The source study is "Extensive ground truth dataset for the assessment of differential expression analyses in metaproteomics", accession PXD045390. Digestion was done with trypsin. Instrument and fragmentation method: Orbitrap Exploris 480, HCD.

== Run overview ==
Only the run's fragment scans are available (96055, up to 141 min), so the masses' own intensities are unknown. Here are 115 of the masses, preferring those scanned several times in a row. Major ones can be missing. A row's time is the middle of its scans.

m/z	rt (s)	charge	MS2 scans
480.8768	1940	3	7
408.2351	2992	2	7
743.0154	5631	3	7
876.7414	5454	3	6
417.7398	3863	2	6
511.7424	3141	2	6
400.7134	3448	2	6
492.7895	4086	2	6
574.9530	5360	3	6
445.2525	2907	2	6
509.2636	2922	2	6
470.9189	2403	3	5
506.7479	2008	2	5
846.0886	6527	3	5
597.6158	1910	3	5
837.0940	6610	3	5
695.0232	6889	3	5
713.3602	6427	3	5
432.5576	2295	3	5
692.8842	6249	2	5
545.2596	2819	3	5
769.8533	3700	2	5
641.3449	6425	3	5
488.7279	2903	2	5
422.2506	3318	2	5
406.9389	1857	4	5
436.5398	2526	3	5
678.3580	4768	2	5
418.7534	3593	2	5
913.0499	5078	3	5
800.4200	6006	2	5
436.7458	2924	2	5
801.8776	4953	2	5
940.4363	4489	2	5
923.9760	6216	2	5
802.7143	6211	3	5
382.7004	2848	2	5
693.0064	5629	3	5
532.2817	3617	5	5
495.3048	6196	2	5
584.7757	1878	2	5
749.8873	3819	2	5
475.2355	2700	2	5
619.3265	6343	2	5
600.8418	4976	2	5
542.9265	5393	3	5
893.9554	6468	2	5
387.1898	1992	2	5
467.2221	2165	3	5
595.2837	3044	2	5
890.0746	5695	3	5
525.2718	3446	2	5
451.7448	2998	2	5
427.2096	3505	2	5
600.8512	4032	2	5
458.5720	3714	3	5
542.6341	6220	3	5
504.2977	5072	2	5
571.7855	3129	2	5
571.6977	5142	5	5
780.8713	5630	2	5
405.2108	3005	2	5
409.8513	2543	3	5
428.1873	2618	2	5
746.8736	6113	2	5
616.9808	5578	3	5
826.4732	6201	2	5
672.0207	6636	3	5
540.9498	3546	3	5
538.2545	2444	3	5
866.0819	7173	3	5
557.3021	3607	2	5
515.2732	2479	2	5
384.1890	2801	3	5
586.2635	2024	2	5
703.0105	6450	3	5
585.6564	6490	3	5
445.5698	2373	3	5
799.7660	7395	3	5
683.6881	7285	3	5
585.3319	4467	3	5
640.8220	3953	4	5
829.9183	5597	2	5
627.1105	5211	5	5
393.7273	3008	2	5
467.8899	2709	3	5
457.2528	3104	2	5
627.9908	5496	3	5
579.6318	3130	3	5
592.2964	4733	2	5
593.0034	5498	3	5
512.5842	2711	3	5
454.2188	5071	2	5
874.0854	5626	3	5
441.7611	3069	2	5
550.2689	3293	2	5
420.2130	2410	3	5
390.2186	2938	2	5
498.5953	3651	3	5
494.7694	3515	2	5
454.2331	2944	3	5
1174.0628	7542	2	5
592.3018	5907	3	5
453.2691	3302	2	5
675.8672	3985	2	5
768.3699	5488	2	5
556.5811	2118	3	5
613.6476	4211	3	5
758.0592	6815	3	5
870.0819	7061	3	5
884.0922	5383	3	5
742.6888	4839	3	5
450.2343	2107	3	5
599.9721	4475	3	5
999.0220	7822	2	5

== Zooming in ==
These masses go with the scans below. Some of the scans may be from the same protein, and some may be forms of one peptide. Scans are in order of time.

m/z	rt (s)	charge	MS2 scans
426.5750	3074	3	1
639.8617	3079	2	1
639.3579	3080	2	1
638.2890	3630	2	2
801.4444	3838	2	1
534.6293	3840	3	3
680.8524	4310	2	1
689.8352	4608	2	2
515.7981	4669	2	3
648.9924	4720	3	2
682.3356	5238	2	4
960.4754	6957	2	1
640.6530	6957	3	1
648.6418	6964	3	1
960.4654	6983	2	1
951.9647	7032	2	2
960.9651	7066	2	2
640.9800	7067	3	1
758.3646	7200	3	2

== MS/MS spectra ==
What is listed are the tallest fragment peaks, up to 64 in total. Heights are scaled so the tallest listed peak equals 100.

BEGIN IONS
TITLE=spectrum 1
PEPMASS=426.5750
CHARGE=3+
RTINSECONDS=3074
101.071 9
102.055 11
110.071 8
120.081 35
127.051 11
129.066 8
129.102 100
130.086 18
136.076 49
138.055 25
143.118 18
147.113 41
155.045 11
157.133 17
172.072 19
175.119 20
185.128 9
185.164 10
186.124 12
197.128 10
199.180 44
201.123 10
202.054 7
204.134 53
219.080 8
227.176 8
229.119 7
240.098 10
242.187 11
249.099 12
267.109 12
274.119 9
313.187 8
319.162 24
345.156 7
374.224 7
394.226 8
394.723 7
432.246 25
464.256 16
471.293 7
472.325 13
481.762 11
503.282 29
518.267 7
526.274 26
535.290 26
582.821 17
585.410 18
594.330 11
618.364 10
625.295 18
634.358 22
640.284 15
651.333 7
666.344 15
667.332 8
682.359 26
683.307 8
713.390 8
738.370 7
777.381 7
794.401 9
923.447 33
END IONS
Explained peaks: Imm-Q (101.071); Imm-E (102.055); y(1)-H2O (129.102); y(1)-NH3 (130.086); Imm-Y (136.076); y(1) (147.113); y(2)-H2O (186.124); a(2) (199.180); y(2) (204.134); b(2) (227.176); y(3) (319.162); y(4) (432.246); y(5) (503.282); y(9)(2+) (526.274); y(10)(2+) (582.821); y(6) (666.344); y(7)-NH3 (777.381); y(7) (794.401); y(8) (923.447)
Best hit: LLKEQYALDGK, probability 99%
Protein: Co-chaperone DjlA N-terminal domain-containing protein (RL4499, Q1MAQ3, Rhizobium johnstonii)

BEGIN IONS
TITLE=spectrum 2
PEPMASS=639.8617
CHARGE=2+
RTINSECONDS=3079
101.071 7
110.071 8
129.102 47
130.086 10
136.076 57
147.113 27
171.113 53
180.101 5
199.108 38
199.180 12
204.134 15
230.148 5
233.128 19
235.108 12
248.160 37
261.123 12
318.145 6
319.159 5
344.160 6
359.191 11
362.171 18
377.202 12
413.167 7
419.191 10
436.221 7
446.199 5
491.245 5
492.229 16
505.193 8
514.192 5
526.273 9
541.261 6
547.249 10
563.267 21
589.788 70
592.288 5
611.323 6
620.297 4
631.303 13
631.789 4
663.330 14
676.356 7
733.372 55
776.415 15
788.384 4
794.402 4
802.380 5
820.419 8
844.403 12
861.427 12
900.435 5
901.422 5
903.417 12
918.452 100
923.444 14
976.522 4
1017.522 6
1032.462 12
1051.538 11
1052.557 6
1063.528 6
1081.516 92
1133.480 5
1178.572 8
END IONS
Explained peaks: Imm-Q (101.071); y(1)-H2O (129.102); y(1)-NH3 (130.086); Imm-Y (136.076); y(1) (147.113); a(2) (199.180); y(2) (204.134); y(3) (319.159); y(9)(2+) (526.273); y(7) (794.402); y(8) (923.444); y(9) (1051.538)
Best hit: LLKEQYALDGK selected as M+1, probability 85%
Protein: Co-chaperone DjlA N-terminal domain-containing protein (RL4499, Q1MAQ3, Rhizobium johnstonii)

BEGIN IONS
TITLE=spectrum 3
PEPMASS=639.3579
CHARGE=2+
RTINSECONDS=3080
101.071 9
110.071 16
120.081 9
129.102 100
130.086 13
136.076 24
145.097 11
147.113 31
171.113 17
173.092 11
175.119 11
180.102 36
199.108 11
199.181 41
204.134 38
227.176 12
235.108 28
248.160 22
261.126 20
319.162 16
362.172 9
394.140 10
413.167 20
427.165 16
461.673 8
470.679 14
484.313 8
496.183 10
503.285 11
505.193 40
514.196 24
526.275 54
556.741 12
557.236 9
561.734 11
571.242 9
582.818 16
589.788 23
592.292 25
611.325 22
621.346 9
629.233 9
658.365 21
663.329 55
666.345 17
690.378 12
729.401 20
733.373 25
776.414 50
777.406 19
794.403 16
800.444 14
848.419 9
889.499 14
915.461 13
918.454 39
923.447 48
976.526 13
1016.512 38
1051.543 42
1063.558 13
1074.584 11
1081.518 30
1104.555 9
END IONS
The same neutral mass as scan 1, at another charge and at about the same time. The peaks in common include that scan's y(2), y(3), y(5), y(6), y(7), y(8), y(9)(2+) and y(10)(2+).
Explained peaks: Imm-Q (101.071); y(1)-H2O (129.102); y(1)-NH3 (130.086); Imm-Y (136.076); y(1) (147.113); a(2) (199.181); y(2) (204.134); b(2) (227.176); y(3) (319.162); b(4) (484.313); y(5) (503.285); y(9)(2+) (526.275); y(10)(2+) (582.818); y(6) (666.345); y(7) (794.403); y(8) (923.447); y(9) (1051.543); b(9) (1074.584)
Best hit: LLKEQYALDGK, probability 99%
Protein: Co-chaperone DjlA N-terminal domain-containing protein (RL4499, Q1MAQ3, Rhizobium johnstonii)
Probably co-isolated: DFNHDSHSSILATDQTK, charge 3, m/z 639.29; its peaks: y(2) (248.160); y(5) (592.292); b(5) (629.233); y(6) (663.329); y(7) (776.414); y(8) (889.499); y(9) (976.526); y(10) (1063.558)

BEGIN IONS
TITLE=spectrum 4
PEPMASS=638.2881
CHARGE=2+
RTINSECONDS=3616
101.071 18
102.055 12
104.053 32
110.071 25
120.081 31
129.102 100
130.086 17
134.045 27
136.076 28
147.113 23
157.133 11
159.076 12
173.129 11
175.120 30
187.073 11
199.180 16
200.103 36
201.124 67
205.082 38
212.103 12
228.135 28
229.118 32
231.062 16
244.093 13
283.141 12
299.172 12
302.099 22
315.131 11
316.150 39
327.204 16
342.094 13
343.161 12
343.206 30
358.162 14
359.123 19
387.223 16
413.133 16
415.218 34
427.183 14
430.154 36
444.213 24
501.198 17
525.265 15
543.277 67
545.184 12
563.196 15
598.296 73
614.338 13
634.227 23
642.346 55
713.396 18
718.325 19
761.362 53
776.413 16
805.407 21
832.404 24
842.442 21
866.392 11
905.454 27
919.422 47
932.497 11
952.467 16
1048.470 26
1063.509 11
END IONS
Explained peaks: Imm-Q (101.071); y(1) (134.045); a(2) (173.129); y(2)-H2O (187.073); b(2) (201.124); y(2) (205.082); int(QVA) (299.172); y(3)-H2O (302.099); int(AQD) (315.131); b(3) (316.150); int(VQV) (327.204); int(DVQ) (343.161); a(4) (387.223); b(4) (415.218); int(AQDD) (430.154); b(5)-H2O (525.265); b(5) (543.277); y(5)-H2O (545.184); y(5) (563.196); y(6) (634.227); b(6) (642.346)
Best hit: VTDVQVAQDDAD, probability 99%
Protein: Co-chaperone DjlA N-terminal domain-containing protein (RL4499, Q1MAQ3, Rhizobium johnstonii)

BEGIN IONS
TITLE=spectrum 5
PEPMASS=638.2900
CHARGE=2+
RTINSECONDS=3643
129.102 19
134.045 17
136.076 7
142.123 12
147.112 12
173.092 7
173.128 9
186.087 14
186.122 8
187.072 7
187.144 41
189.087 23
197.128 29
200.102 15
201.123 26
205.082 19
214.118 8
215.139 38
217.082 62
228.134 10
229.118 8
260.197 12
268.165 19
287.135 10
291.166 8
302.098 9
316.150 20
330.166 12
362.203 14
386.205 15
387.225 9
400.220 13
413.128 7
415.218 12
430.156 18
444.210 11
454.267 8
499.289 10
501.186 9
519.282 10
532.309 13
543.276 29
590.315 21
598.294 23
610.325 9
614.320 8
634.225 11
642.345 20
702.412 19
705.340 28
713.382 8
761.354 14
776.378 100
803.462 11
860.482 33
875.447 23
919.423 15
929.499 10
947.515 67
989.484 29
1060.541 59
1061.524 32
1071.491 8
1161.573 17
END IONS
The same precursor as scan 4 and at about the same time. Shared peaks include that scan's b(2), b(3), b(4), b(5), b(6), y(1), y(2) and y(6).
Explained peaks: y(1) (134.045); a(2) (173.128); y(2)-H2O (187.072); b(2) (201.123); y(2) (205.082); y(3)-H2O (302.098); b(3) (316.150); a(4) (387.225); b(4) (415.218); b(5) (543.276); y(6) (634.225); b(6) (642.345); b(7) (713.382); b(10) (1071.491)
Best hit: VTDVQVAQDDAD, probability 99%
Protein: Co-chaperone DjlA N-terminal domain-containing protein (RL4499, Q1MAQ3, Rhizobium johnstonii)
Probably co-isolated: ITANVADASGDLK, charge 2, m/z 637.83; its peaks: y(1) (147.112); b(2) (215.139); y(2) (260.197); b(4) (400.220); b(5) (499.289); y(6) (590.315); y(7) (705.340); y(8) (776.378); y(9) (875.447); y(10) (989.484); y(12) (1161.573)

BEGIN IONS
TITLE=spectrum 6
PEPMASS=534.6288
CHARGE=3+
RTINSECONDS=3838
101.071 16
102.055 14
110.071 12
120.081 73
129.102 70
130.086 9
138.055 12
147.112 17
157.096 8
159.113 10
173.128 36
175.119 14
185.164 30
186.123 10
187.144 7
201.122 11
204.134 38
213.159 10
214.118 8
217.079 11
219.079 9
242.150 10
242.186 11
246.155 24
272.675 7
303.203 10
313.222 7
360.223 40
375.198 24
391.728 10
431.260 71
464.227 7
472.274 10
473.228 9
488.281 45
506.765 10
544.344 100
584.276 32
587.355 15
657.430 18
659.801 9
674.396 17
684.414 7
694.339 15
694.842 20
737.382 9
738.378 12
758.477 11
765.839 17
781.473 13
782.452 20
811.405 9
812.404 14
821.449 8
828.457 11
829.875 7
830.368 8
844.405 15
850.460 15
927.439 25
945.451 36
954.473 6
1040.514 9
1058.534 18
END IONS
Explained peaks: Imm-Q (101.071); Imm-E (102.055); y(1)-H2O (129.102); y(1)-NH3 (130.086); y(1) (147.112); y(2)-H2O (186.123); y(2) (204.134); int(GVG) (214.118); int(LAG) (242.150); b(2) (242.186); y(6)(2+) (272.675); y(3) (303.203); y(4) (360.223); y(5) (431.260); b(8)-H2O(2+) (464.227); b(4) (472.274); b(8)(2+) (473.228); y(6) (544.344); y(7) (657.430); y(8) (758.477); b(7) (844.405); b(8)-H2O (927.439); b(8) (945.451); b(9)-H2O (1040.514); b(9) (1058.534)
Best hit: LKTEQEDTILAGVGK, probability 99%
Protein: Acetyl-coenzyme A carboxylase carboxyl transferase subunit beta (accD, Q1MND4, Rhizobium johnstonii)

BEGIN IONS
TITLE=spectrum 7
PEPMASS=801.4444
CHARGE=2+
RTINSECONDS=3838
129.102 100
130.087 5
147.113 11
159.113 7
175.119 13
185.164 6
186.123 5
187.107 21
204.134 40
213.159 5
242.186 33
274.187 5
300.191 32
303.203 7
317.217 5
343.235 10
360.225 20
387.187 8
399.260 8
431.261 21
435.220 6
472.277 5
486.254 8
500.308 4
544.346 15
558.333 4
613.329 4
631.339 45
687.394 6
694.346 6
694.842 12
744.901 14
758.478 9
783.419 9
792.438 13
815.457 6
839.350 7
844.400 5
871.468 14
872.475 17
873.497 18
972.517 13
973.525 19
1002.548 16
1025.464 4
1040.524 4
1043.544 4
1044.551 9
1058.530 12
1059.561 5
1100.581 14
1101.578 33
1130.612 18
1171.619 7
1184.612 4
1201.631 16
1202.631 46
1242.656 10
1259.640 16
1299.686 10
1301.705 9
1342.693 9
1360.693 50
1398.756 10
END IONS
Same neutral mass as scan 6, at another charge and at about the same time. Shared peaks include that scan's b(9), y(1), y(2), y(3), y(4), y(5), y(6) and y(8).
Explained peaks: y(1)-H2O (129.102); y(1)-NH3 (130.087); y(1) (147.113); y(2)-H2O (186.123); y(2)-NH3 (187.107); y(2) (204.134); b(2) (242.186); y(3) (303.203); b(3) (343.235); y(4) (360.225); int(TILA) (399.260); y(5) (431.261); b(4) (472.277); y(6) (544.346); b(11)-NH3(2+) (613.329); y(14)(2+) (744.901); y(8) (758.478); precursor-H2O(2+) (792.438); b(7) (844.400); y(9) (873.497); y(10) (1002.548); b(9)-H2O (1040.524); b(9) (1058.530); y(11) (1130.612); b(10) (1171.619); b(11) (1242.656); y(12) (1259.640); b(12) (1299.686); y(13)-H2O (1342.693); y(13) (1360.693); b(13) (1398.756)
Best hit: LKTEQEDTILAGVGK, probability 99%
Protein: Acetyl-coenzyme A carboxylase carboxyl transferase subunit beta (accD, Q1MND4, Rhizobium johnstonii)

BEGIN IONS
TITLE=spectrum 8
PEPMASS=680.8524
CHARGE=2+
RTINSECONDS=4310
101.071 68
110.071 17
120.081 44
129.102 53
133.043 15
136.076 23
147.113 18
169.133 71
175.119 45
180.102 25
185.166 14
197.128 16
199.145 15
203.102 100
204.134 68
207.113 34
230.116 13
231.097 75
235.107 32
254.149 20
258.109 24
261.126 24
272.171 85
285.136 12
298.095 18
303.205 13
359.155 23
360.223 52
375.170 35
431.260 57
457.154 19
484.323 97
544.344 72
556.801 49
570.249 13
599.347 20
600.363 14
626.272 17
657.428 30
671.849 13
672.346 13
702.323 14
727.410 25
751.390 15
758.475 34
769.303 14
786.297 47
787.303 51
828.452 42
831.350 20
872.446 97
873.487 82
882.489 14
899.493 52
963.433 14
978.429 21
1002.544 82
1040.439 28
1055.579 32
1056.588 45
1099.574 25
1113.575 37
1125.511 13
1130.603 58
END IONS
Against scan 6, this peptide measures about 241.17 Da lighter. Shared peaks include scan 6's y(1), y(2), y(3), y(4), y(5), y(6), y(7) and y(8). Moved by the same mass: that scan's b(4) to 231.097 (b(2) here).
Explained peaks: Imm-Q (101.071); y(1)-H2O (129.102); y(1) (147.113); a(2) (203.102); y(2) (204.134); b(2) (231.097); y(3) (303.205); b(3) (359.155); y(4) (360.223); y(5) (431.260); y(6) (544.344); y(11)-H2O(2+) (556.801); y(7) (657.428); precursor-H2O(2+) (671.849); precursor-H2O(2+) iso1 (672.346); y(8) (758.475); y(10) (1002.544); y(11)-NH3 (1113.575); y(11) (1130.603)
Best hit: TEQEDTILAGVGK, probability 99%
Protein: Acetyl-coenzyme A carboxylase carboxyl transferase subunit beta (accD, Q1MND4, Rhizobium johnstonii)
Probably co-isolated: C[Carbamidomethyl]HLNTC[Carbamidomethyl]PVGVATQDPVLR, charge 3, m/z 679.67; its peaks: y(1) (175.119); b(2) (298.095); y(4) (484.323); y(5) (599.347); b(5) (626.272); y(6) (727.410); b(6) (786.297); y(7) (828.452); y(8) (899.493); y(10) (1055.579)

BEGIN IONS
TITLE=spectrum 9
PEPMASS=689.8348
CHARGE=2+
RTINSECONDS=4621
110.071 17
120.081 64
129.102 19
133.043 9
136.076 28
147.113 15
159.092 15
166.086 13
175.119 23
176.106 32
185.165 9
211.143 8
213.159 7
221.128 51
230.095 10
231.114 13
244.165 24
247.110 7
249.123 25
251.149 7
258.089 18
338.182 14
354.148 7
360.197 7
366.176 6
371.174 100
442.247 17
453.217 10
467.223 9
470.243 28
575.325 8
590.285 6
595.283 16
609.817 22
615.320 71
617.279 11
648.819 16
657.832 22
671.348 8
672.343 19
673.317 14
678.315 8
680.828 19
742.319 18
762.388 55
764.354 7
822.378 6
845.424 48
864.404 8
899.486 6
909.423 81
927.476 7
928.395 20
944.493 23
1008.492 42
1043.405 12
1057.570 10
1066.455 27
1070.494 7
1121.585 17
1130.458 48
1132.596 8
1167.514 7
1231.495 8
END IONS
Explained peaks: Imm-F (120.081); a(1) (133.043); y(1) (175.119); int(LV-CO) (185.165); int(PL) (211.143); int(LV) (213.159); a(2) (230.095); int(VM[Oxidation]) (247.110); b(2) (258.089); y(4) (360.197); b(3) (371.174); a(4) (442.247); b(4) (470.243); y(12)(2+) (609.817); y(7) (615.320); b(5) (617.279); precursor-CH4SO(2+) (657.832); precursor-H2O(2+) (680.828); y(8) (762.388); y(9)-CH4SO (845.424); y(9) (909.423); y(10)-CH4SO (944.493); y(10) (1008.492); y(11) (1121.585)
Best hit: C[Carbamidomethyl]PLVM[Oxidation]FPASGGAR, probability 99%
Protein: Acetyl-coenzyme A carboxylase carboxyl transferase subunit beta (accD, Q1MND4, Rhizobium johnstonii)
Probably co-isolated: FTSDWM[Oxidation]QEYR, charge 2, m/z 689.79; its peaks: b(2) (249.123); y(2) (338.182); y(3) (467.223); y(4) (595.283); y(5) (742.319); y(6) (928.395); y(8) (1130.458)

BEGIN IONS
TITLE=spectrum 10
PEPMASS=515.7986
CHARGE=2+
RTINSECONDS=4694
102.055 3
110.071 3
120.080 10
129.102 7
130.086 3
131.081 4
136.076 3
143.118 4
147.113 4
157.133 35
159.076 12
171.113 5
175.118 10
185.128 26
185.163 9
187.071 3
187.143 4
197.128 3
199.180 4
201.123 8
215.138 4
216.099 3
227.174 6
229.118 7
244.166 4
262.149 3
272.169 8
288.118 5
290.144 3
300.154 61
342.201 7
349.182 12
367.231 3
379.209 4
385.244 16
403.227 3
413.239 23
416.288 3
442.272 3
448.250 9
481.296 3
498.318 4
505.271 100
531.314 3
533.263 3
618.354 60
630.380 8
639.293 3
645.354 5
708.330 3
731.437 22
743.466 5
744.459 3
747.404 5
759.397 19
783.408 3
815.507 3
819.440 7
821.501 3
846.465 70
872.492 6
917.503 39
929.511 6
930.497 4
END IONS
Explained peaks: int(LG-CO) (143.118); a(2) (157.133); int(AD-CO) (159.076); int(LG) (171.113); y(1) (175.118); b(2) (185.128); int(AD) (187.071); int(LL-CO) (199.180); int(DL-CO) (201.123); int(LL) (227.174); int(DL) (229.118); y(2) (262.149); b(3) (300.154); int(DLL) (342.201); y(3) (349.182); a(4) (385.244); b(4) (413.239); y(4) (448.250); y(5) (505.271); y(6) (618.354); y(7) (731.437); y(8) (846.465); y(9) (917.503)
Best hit: IADLLGVSSR, probability 99%
Protein: Co-chaperone DjlA N-terminal domain-containing protein (RL4499, Q1MAQ3, Rhizobium johnstonii)

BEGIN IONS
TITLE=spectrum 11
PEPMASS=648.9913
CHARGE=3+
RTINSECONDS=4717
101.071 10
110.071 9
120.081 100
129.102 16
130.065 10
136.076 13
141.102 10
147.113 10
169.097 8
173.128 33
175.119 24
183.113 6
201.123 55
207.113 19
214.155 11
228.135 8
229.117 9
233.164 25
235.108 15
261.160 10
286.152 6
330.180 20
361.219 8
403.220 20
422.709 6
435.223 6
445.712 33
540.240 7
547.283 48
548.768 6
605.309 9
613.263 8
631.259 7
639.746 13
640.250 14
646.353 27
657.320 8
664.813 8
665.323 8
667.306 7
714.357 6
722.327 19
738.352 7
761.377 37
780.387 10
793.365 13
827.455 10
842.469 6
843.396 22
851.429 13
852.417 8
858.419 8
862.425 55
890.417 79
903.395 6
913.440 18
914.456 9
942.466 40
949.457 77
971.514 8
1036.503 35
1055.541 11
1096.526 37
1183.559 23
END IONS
Explained peaks: Imm-H (110.071); y(1)-H2O (129.102); Imm-Y (136.076); y(1) (147.113); a(2) (201.123); b(2) (229.117); y(8)(2+) (445.712); b(6) (657.320); y(6) (722.327); y(7) (793.365); b(7) (843.396); y(8) (890.417); b(8) (942.466); b(9) (1055.541)
Best hit: DLEGNKWVIPASGYHMK, probability 99%
Protein: Acetyl-coenzyme A carboxylase carboxyl transferase subunit beta (accD, Q1MND4, Rhizobium johnstonii)
Probably co-isolated: LSFSTDVGESVR, charge 2, m/z 648.82; its peaks: y(1) (175.119); y(3) (361.219); b(4) (435.223); y(5) (547.283); y(6) (646.353); y(7) (761.377); y(8) (862.425); y(9) (949.457); y(10) (1096.526); y(11) (1183.559)

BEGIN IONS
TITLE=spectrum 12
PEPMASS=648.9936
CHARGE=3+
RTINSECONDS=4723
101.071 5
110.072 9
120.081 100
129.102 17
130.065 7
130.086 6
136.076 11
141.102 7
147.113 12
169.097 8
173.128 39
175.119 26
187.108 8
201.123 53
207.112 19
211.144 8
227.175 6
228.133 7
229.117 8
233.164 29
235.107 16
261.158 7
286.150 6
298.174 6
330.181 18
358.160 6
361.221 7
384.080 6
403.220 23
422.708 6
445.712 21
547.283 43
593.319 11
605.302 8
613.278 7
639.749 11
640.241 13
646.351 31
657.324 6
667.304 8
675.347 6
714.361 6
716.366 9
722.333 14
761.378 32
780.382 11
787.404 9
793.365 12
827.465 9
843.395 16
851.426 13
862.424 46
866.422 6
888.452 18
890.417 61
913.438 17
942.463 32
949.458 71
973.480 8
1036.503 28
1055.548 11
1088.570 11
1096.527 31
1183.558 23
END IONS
The same precursor as scan 11 and at about the same time. Recurring here: scan 11's b(7), b(8), b(9), y(1), y(6), y(7), y(8) and y(8)(2+).
Explained peaks: Imm-H (110.072); y(1)-H2O (129.102); y(1)-NH3 (130.086); Imm-Y (136.076); y(1) (147.113); a(2) (201.123); b(2) (229.117); b(3) (358.160); y(8)(2+) (445.712); b(6) (657.324); b(13)-H2O(2+) (675.347); y(6) (722.333); y(7) (793.365); b(7) (843.395); y(8) (890.417); b(8) (942.463); b(9) (1055.548)
Best hit: DLEGNKWVIPASGYHMK, probability 99%
Protein: Acetyl-coenzyme A carboxylase carboxyl transferase subunit beta (accD, Q1MND4, Rhizobium johnstonii)
Probably co-isolated: LSFSTDVGESVR, charge 2, m/z 648.82; its peaks: y(1) (175.119); y(3) (361.221); y(5) (547.283); y(6) (646.351); y(7) (761.378); y(8) (862.424); y(9) (949.458); y(10) (1096.527); y(11) (1183.558)

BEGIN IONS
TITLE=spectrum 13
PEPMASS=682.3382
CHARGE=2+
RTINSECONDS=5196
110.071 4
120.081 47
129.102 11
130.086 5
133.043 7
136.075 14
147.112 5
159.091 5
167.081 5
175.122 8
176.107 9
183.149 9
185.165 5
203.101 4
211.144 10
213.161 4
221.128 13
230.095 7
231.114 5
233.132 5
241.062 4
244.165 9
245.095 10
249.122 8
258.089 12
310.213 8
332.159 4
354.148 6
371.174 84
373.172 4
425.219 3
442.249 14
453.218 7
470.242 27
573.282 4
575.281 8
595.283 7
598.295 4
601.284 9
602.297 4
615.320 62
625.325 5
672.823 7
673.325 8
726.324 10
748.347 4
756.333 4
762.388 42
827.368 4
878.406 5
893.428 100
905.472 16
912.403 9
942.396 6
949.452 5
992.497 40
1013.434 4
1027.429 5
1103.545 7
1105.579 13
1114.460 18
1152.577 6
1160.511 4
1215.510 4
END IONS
Explained peaks: Imm-F (120.081); a(1) (133.043); y(1) (175.122); int(PL-CO) (183.149); int(LV-CO) (185.165); int(PL) (211.144); int(LV) (213.161); a(2) (230.095); int(VM) (231.114); b(2) (258.089); int(PLV) (310.213); b(3) (371.174); a(4) (442.249); b(4) (470.242); y(7)-NH3 (598.295); b(5) (601.284); y(7) (615.320); precursor-NH3(2+) (673.325); b(6) (748.347); y(8) (762.388); y(9) (893.428); y(10) (992.497); y(11) (1105.579)
Best hit: C[Carbamidomethyl]PLVMFPASGGAR selected as M+1, probability 99%
Protein: Acetyl-coenzyme A carboxylase carboxyl transferase subunit beta (accD, Q1MND4, Rhizobium johnstonii)

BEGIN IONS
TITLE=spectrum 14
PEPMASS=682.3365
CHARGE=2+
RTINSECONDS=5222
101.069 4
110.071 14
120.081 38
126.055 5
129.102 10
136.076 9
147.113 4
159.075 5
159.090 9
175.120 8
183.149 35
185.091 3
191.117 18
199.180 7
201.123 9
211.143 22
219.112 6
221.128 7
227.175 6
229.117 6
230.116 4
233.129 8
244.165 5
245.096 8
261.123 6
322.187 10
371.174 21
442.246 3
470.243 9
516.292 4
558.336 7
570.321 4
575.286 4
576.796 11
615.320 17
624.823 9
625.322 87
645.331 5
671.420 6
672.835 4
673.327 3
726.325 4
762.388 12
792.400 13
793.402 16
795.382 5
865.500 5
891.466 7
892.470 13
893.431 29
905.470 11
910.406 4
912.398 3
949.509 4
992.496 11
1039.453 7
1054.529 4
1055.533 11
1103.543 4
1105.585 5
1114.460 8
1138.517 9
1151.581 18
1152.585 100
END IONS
Explained peaks: Imm-F (120.081); y(1) (175.120); b(3) (371.174); a(4) (442.246); b(4) (470.243); y(7) (615.320); precursor-H2O(2+) (672.835); precursor-NH3(2+) (673.327); y(8) (762.388); y(9) (893.431); y(10) (992.496); y(11) (1105.585)
Best hit: C[Carbamidomethyl]PLVMFPASGGAR selected as M+1, probability 99%
Protein: Acetyl-coenzyme A carboxylase carboxyl transferase subunit beta (accD, Q1MND4, Rhizobium johnstonii)

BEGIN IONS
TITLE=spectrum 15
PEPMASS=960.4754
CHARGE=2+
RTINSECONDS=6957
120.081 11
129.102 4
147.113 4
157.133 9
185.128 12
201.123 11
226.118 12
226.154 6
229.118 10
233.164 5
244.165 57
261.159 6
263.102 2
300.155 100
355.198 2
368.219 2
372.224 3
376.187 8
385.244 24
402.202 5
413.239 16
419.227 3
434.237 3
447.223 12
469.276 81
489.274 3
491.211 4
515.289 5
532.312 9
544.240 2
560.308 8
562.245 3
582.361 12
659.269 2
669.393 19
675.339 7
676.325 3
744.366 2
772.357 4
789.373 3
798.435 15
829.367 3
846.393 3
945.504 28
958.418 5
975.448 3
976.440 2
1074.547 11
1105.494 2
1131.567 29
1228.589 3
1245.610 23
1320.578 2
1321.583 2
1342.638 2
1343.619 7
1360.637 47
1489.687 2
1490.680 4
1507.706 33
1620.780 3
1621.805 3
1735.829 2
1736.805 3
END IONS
Explained peaks: Imm-F (120.081); y(1)-H2O (129.102); y(1) (147.113); a(2) (157.133); b(2) (185.128); int(SL) (201.123); int(PQ) (226.118); y(2)-H2O (226.154); int(DL) (229.118); int(LF-CO) (233.164); y(2) (244.165); int(LF) (261.159); int(FD) (263.102); b(3) (300.155); y(3)-NH3 (355.198); y(3) (372.224); int(DLF) (376.187); a(4) (385.244); b(4) (413.239); int(ADLF) (447.223); y(4) (469.276); int(DLFD) (491.211); a(5) (532.312); b(5) (560.308); y(5) (582.361); y(6) (669.393); b(6) (675.339); b(7)-NH3 (772.357); b(7) (789.373); y(7) (798.435); b(8)-NH3 (829.367); b(8) (846.393); y(8) (945.504); b(9)-NH3 (958.418); b(9) (975.448); y(9) (1074.547); y(10) (1131.567); y(11)-NH3 (1228.589); y(11) (1245.610); b(12)-H2O (1320.578); b(12)-H2O iso1 (1321.583); y(12)-H2O (1342.638); y(12)-NH3 (1343.619); y(12) (1360.637); y(13)-H2O (1489.687); y(13)-NH3 (1490.680); y(13) (1507.706); y(14) (1620.780); y(15) (1735.829)
Best hit: LADLFDNGEFESLPQPK, probability 99%
Protein: Acetyl-coenzyme A carboxylase carboxyl transferase subunit beta (accD, Q1MND4, Rhizobium johnstonii)

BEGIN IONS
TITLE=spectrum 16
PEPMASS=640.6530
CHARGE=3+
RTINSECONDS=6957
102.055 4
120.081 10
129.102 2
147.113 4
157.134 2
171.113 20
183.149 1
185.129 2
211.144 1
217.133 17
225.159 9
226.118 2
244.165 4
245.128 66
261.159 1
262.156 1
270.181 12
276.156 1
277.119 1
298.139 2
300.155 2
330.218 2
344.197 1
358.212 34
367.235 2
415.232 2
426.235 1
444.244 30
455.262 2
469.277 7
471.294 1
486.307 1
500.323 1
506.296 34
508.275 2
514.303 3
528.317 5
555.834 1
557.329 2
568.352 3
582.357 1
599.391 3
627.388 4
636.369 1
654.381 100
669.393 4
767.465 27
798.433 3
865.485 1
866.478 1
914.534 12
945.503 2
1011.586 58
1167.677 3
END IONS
Same neutral mass as scan 15, at another charge and at about the same time. Shared peaks include that scan's b(3), y(1), y(2), y(4), y(5), y(6), y(7) and y(8).
Explained peaks: Imm-E (102.055); Imm-F (120.081); y(1)-H2O (129.102); y(1) (147.113); a(2) (157.134); b(2) (185.129); y(2) (244.165); b(3) (300.155); y(4) (469.277); y(5) (582.357); y(6) (669.393); y(7) (798.433); y(8) (945.503)
Best hit: LADLFDNGEFESLPQPK, probability 90%
Protein: Acetyl-coenzyme A carboxylase carboxyl transferase subunit beta (accD, Q1MND4, Rhizobium johnstonii)
Probably co-isolated: IGVPFIPIPAEK, charge 2, m/z 640.88; its peaks: b(2) (171.113); b(3) (270.181); y(2) (276.156); b(4) (367.235); y(4) (444.244); b(5) (514.303); y(5) (557.329); b(6) (627.388); y(6) (654.381); y(7) (767.465); y(8) (914.534); y(9) (1011.586); y(11) (1167.677)

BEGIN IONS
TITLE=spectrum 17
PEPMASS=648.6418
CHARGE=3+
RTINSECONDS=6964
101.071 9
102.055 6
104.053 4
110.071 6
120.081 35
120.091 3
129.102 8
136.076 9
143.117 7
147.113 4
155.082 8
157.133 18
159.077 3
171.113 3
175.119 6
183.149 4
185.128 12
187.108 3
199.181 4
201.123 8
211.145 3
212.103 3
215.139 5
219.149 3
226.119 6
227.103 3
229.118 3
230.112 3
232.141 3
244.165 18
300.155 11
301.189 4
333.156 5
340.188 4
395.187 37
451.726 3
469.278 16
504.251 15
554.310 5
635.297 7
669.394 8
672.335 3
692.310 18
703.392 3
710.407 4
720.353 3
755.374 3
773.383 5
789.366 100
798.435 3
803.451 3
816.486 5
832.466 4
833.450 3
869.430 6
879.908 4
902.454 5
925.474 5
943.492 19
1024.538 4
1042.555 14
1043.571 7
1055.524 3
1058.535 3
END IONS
Against scan 16, this peptide measures about 23.97 Da heavier. Recurring here: scan 16's b(2), b(3), y(1), y(2), y(4) and y(6).
Explained peaks: Imm-Q (101.071); Imm-E (102.055); Imm-F (120.081); y(1)-H2O (129.102); y(1) (147.113); a(2) (157.133); int(LP-CO) (183.149); b(2) (185.128); int(SL) (201.123); int(LP) (211.145); int(PQ) (226.119); int(DL) (229.118); y(2) (244.165); b(3) (300.155); y(4) (469.278); y(11)(2+) (635.297); y(6) (669.394)
Best hit: LADLFDNGEFESLPQPK, carrying an aluminium ion in place of three protons (+23.958 Da) at an undetermined site, probability 90%
Protein: Acetyl-coenzyme A carboxylase carboxyl transferase subunit beta (accD, Q1MND4, Rhizobium johnstonii)

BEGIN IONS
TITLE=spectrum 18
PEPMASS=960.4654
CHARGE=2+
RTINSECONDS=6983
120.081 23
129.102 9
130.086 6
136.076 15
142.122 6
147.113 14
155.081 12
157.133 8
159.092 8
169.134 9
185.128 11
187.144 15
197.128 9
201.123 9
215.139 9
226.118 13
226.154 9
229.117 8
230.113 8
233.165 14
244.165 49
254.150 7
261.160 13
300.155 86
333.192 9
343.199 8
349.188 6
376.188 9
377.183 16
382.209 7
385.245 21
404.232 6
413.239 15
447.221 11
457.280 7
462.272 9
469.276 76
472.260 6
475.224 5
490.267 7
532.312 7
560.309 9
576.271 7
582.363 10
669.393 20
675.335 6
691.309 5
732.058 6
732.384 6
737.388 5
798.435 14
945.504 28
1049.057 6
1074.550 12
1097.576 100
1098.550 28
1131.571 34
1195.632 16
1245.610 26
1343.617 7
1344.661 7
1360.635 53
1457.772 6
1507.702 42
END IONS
The same precursor as scan 15 and at about the same time. Recurring here: that scan's y(6), y(7), y(8), y(9), y(10), y(11), y(12) and y(13).
Explained peaks: Imm-F (120.081); y(1)-H2O (129.102); y(1)-NH3 (130.086); y(1) (147.113); a(2) (157.133); b(2) (185.128); int(SL) (201.123); int(PQ) (226.118); y(2)-H2O (226.154); int(DL) (229.117); int(LF-CO) (233.165); y(2) (244.165); int(LF) (261.160); b(3) (300.155); int(DLF) (376.188); a(4) (385.245); b(4) (413.239); int(ADLF) (447.221); y(4) (469.276); a(5) (532.312); b(5) (560.309); y(5) (582.363); y(6) (669.393); b(6) (675.335); y(7) (798.435); y(8) (945.504); y(9) (1074.550); y(10) (1131.571); y(11) (1245.610); y(12)-NH3 (1343.617); y(12) (1360.635); y(13) (1507.702)
Best hit: LADLFDNGEFESLPQPK, probability 90%
Protein: Acetyl-coenzyme A carboxylase carboxyl transferase subunit beta (accD, Q1MND4, Rhizobium johnstonii)

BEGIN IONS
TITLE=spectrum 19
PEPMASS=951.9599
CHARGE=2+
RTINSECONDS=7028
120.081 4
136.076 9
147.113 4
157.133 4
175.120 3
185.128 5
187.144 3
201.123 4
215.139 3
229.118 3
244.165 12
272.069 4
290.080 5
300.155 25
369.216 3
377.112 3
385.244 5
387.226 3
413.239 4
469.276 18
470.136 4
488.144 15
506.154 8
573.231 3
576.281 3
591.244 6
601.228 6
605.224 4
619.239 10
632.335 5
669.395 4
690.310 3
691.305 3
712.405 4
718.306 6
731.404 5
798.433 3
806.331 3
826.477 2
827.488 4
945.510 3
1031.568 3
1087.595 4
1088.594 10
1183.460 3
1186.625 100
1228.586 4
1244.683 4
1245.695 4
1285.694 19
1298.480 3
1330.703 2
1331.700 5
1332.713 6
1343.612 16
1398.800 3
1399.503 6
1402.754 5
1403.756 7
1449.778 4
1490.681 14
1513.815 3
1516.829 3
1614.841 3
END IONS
Relative to scan 18, this peptide measures about 17.01 Da lighter. Shared peaks include scan 18's b(3), b(4), y(1), y(2), y(4), y(6), y(7) and y(8). Moved by the same mass: that scan's y(11) to 1228.586, y(12) to 1343.612, y(13) to 1490.681.
Explained peaks: Imm-F (120.081); y(1) (147.113); a(2) (157.133); b(2) (185.128); y(2) (244.165); b(3) (300.155); a(4) (385.244); b(4) (413.239); y(4) (469.276); y(6) (669.395); y(7) (798.433); y(8) (945.510); y(11) (1228.586); y(12) (1343.612); y(13) (1490.681)
Best hit: LADLFDN[Ammonia-loss]GEFESLPQPK, probability 70%
Protein: Acetyl-coenzyme A carboxylase carboxyl transferase subunit beta (accD, Q1MND4, Rhizobium johnstonii), if the peptide is right

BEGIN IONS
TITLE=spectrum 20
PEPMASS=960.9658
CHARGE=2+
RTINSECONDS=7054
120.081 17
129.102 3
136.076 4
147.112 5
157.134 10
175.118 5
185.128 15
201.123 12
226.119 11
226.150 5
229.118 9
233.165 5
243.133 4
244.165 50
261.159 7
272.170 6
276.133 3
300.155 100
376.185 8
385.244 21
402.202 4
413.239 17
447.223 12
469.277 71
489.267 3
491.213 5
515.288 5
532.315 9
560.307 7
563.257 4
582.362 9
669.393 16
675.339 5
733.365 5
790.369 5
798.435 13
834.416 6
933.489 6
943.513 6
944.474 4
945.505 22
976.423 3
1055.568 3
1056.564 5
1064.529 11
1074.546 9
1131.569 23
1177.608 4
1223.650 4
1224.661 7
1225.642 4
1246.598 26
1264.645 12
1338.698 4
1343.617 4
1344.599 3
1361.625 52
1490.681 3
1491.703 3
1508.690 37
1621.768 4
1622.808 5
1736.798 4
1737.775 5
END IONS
Compared with scan 16, the neutral mass is about 0.98 Da heavier. Recurring here: that scan's b(3), y(1), y(2), y(4), y(5), y(6), y(7) and y(8).
Explained peaks: Imm-F (120.081); y(1)-H2O (129.102); y(1) (147.112); a(2) (157.134); b(2) (185.128); int(SL) (201.123); int(PQ) (226.119); int(DL) (229.118); int(LF-CO) (233.165); y(2) (244.165); int(LF) (261.159); b(3) (300.155); int(DLF) (376.185); a(4) (385.244); b(4) (413.239); int(ADLF) (447.223); y(4) (469.277); int(DLFD) (491.213); a(5) (532.315); b(5) (560.307); y(5) (582.362); y(6) (669.393); b(6) (675.339); b(7) (790.369); y(7) (798.435); y(8) (945.505); b(9) (976.423); y(9) (1074.546); y(10) (1131.569); y(11) (1246.598); y(12)-H2O (1343.617); y(12)-NH3 (1344.599); y(12) (1361.625); y(13)-H2O (1490.681); y(13) (1508.690); y(14) (1621.768); y(15) (1736.798)
Best hit: LADLFDN[Deamidated]GEFESLPQPK, probability 99%
Protein: Acetyl-coenzyme A carboxylase carboxyl transferase subunit beta (accD, Q1MND4, Rhizobium johnstonii)

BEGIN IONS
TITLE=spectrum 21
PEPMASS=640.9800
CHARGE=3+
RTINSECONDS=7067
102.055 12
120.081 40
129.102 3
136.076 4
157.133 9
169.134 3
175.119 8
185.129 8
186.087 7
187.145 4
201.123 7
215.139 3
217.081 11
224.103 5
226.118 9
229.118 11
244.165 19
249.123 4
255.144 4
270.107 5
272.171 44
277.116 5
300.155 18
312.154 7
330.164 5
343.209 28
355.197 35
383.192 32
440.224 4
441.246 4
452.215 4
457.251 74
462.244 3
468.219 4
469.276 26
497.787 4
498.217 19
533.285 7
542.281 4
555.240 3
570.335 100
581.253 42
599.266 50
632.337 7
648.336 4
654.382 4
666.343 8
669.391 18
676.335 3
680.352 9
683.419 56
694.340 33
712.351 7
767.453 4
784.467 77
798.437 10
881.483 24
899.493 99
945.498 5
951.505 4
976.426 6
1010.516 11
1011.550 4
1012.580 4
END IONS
The same neutral mass as scan 20, in a different charge state and at about the same time. The peaks in common include that scan's b(2), b(3), b(9), y(2), y(4), y(6), y(7) and y(8).
Explained peaks: Imm-E (102.055); Imm-F (120.081); y(1)-H2O (129.102); a(2) (157.133); b(2) (185.129); y(2) (244.165); b(3) (300.155); y(3)-NH3 (355.197); y(4) (469.276); y(6) (669.391); y(7) (798.437); y(8) (945.498); b(9) (976.426)
Best hit: LADLFDN[Deamidated]GEFESLPQPK, probability 85%
Protein: Acetyl-coenzyme A carboxylase carboxyl transferase subunit beta (accD, Q1MND4, Rhizobium johnstonii)

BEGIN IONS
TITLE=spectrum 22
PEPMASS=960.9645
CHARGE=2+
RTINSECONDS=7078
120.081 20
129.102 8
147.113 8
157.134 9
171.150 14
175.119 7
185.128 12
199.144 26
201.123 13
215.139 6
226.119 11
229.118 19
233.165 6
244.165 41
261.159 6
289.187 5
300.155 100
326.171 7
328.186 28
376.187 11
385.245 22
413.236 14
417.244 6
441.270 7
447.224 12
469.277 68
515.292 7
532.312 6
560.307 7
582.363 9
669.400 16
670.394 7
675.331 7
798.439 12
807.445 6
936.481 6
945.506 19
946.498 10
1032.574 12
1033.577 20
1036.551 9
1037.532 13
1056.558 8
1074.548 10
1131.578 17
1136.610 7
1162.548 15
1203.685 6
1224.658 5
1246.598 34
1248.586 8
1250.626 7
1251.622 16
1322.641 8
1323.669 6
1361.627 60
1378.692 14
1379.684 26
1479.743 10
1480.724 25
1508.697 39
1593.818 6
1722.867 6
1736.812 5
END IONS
The same precursor as scan 20 and at about the same time. Shared peaks include scan 20's y(7), y(8), y(9), y(10), y(11), y(12), y(13) and y(15).
Explained peaks: Imm-F (120.081); y(1)-H2O (129.102); y(1) (147.113); a(2) (157.134); b(2) (185.128); int(SL) (201.123); int(PQ) (226.119); int(DL) (229.118); int(LF-CO) (233.165); y(2) (244.165); int(LF) (261.159); b(3) (300.155); int(DLF) (376.187); a(4) (385.245); b(4) (413.236); int(ADLF) (447.224); y(4) (469.277); a(5) (532.312); b(5) (560.307); y(5) (582.363); y(6) (669.400); b(6) (675.331); y(7) (798.439); y(8) (945.506); y(9) (1074.548); y(10) (1131.578); y(11) (1246.598); y(12) (1361.627); y(13) (1508.697); y(15) (1736.812)
Best hit: LADLFDN[Deamidated]GEFESLPQPK, probability 99%
Protein: Acetyl-coenzyme A carboxylase carboxyl transferase subunit beta (accD, Q1MND4, Rhizobium johnstonii)

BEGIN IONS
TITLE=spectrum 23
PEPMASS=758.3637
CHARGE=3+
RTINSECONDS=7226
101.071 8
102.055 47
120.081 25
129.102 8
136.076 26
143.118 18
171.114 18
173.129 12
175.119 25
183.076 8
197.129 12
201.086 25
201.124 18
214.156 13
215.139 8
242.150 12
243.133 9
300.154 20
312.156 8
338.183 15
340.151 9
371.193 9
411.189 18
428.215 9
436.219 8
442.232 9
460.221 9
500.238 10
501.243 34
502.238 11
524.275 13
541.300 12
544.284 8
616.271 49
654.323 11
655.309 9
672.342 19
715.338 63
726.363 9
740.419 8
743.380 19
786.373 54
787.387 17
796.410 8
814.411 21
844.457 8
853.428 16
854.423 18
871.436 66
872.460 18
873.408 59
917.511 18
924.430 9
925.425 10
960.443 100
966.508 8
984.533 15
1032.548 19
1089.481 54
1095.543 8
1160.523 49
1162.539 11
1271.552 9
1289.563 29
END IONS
Explained peaks: a(1) (101.071); Imm-E (102.055); Imm-Y (136.076); int(GL-CO) (143.118); int(GL) (171.114); y(1) (175.119); int(EA-H2O) (183.076); int(EA) (201.086); a(2) (214.156); int(LE-CO) (215.139); b(2) (242.150); int(LE) (243.133); int(LDA) (300.154); y(2) (338.183); b(3)-NH3 (340.151); int(AGLE) (371.193); b(4)-NH3 (411.189); b(4) (428.215); y(3) (501.243); b(5)-NH3 (524.275); b(5) (541.300); y(4) (616.271); b(6)-H2O (654.323); b(6)-NH3 (655.309); b(6) (672.342); y(5) (715.338); b(7)-NH3 (726.363); b(7) (743.380); y(6) (786.373); b(8)-H2O (796.410); b(8) (814.411); b(9)-H2O (853.428); b(9)-NH3 (854.423); b(9) (871.436); y(7) (873.408); y(8) (960.443); b(10)-H2O (966.508); b(10) (984.533); y(9) (1089.481); b(11)-H2O (1095.543); y(10) (1160.523); y(11)-H2O (1271.552); y(11) (1289.563)
Best hit: QLDALMAAGLEAESSAVDYYR, probability 99%
Protein: Co-chaperone DjlA N-terminal domain-containing protein (RL4499, Q1MAQ3, Rhizobium johnstonii)

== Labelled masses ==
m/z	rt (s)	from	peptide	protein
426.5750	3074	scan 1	LLKEQYALDGK	Co-chaperone DjlA N-terminal domain-containing protein (Q1MAQ3)
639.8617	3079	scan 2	LLKEQYALDGK selected as M+1	Co-chaperone DjlA N-terminal domain-containing protein (Q1MAQ3)
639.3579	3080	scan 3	LLKEQYALDGK	Co-chaperone DjlA N-terminal domain-containing protein (Q1MAQ3)
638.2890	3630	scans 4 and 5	VTDVQVAQDDAD	Co-chaperone DjlA N-terminal domain-containing protein (Q1MAQ3)
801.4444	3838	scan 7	LKTEQEDTILAGVGK	accD
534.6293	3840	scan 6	LKTEQEDTILAGVGK	accD
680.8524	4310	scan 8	TEQEDTILAGVGK	accD
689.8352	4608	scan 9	C[Carbamidomethyl]PLVM[Oxidation]FPASGGAR	accD
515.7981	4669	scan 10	IADLLGVSSR	Co-chaperone DjlA N-terminal domain-containing protein (Q1MAQ3)
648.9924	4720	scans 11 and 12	DLEGNKWVIPASGYHMK	accD
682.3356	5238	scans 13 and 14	C[Carbamidomethyl]PLVMFPASGGAR selected as M+1	accD
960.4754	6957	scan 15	LADLFDNGEFESLPQPK	accD
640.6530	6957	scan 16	LADLFDNGEFESLPQPK	accD
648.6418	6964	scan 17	LADLFDNGEFESLPQPK, carrying an aluminium ion in place of three protons (+23.958 Da) at an undetermined site	accD
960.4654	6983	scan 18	LADLFDNGEFESLPQPK	accD
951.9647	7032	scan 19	LADLFDN[Ammonia-loss]GEFESLPQPK (uncertain)	accD, if the peptide is right
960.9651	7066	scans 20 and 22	LADLFDN[Deamidated]GEFESLPQPK	accD
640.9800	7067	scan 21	LADLFDN[Deamidated]GEFESLPQPK	accD
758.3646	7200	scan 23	QLDALMAAGLEAESSAVDYYR	Co-chaperone DjlA N-terminal domain-containing protein (Q1MAQ3)

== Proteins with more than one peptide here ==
- Scans 1, 2, 3, 4, 5, 10 and 23: 4 peptides of Co-chaperone DjlA N-terminal domain-containing protein (RL4499, Q1MAQ3, Rhizobium johnstonii). These scans cover residues 55-86, 128-137 and 150-161 of its 161 residues.
- Scans 6, 7, 8, 9, 11, 12, 13, 14, 15, 16, 17, 18, 20, 21 and 22: 5 peptides of Acetyl-coenzyme A carboxylase carboxyl transferase subunit beta (accD, Q1MND4, Rhizobium johnstonii). These scans cover residues 40-56, 63-79, 102-116 and 156-168 of its 301 residues. Scan 19 may belong here too.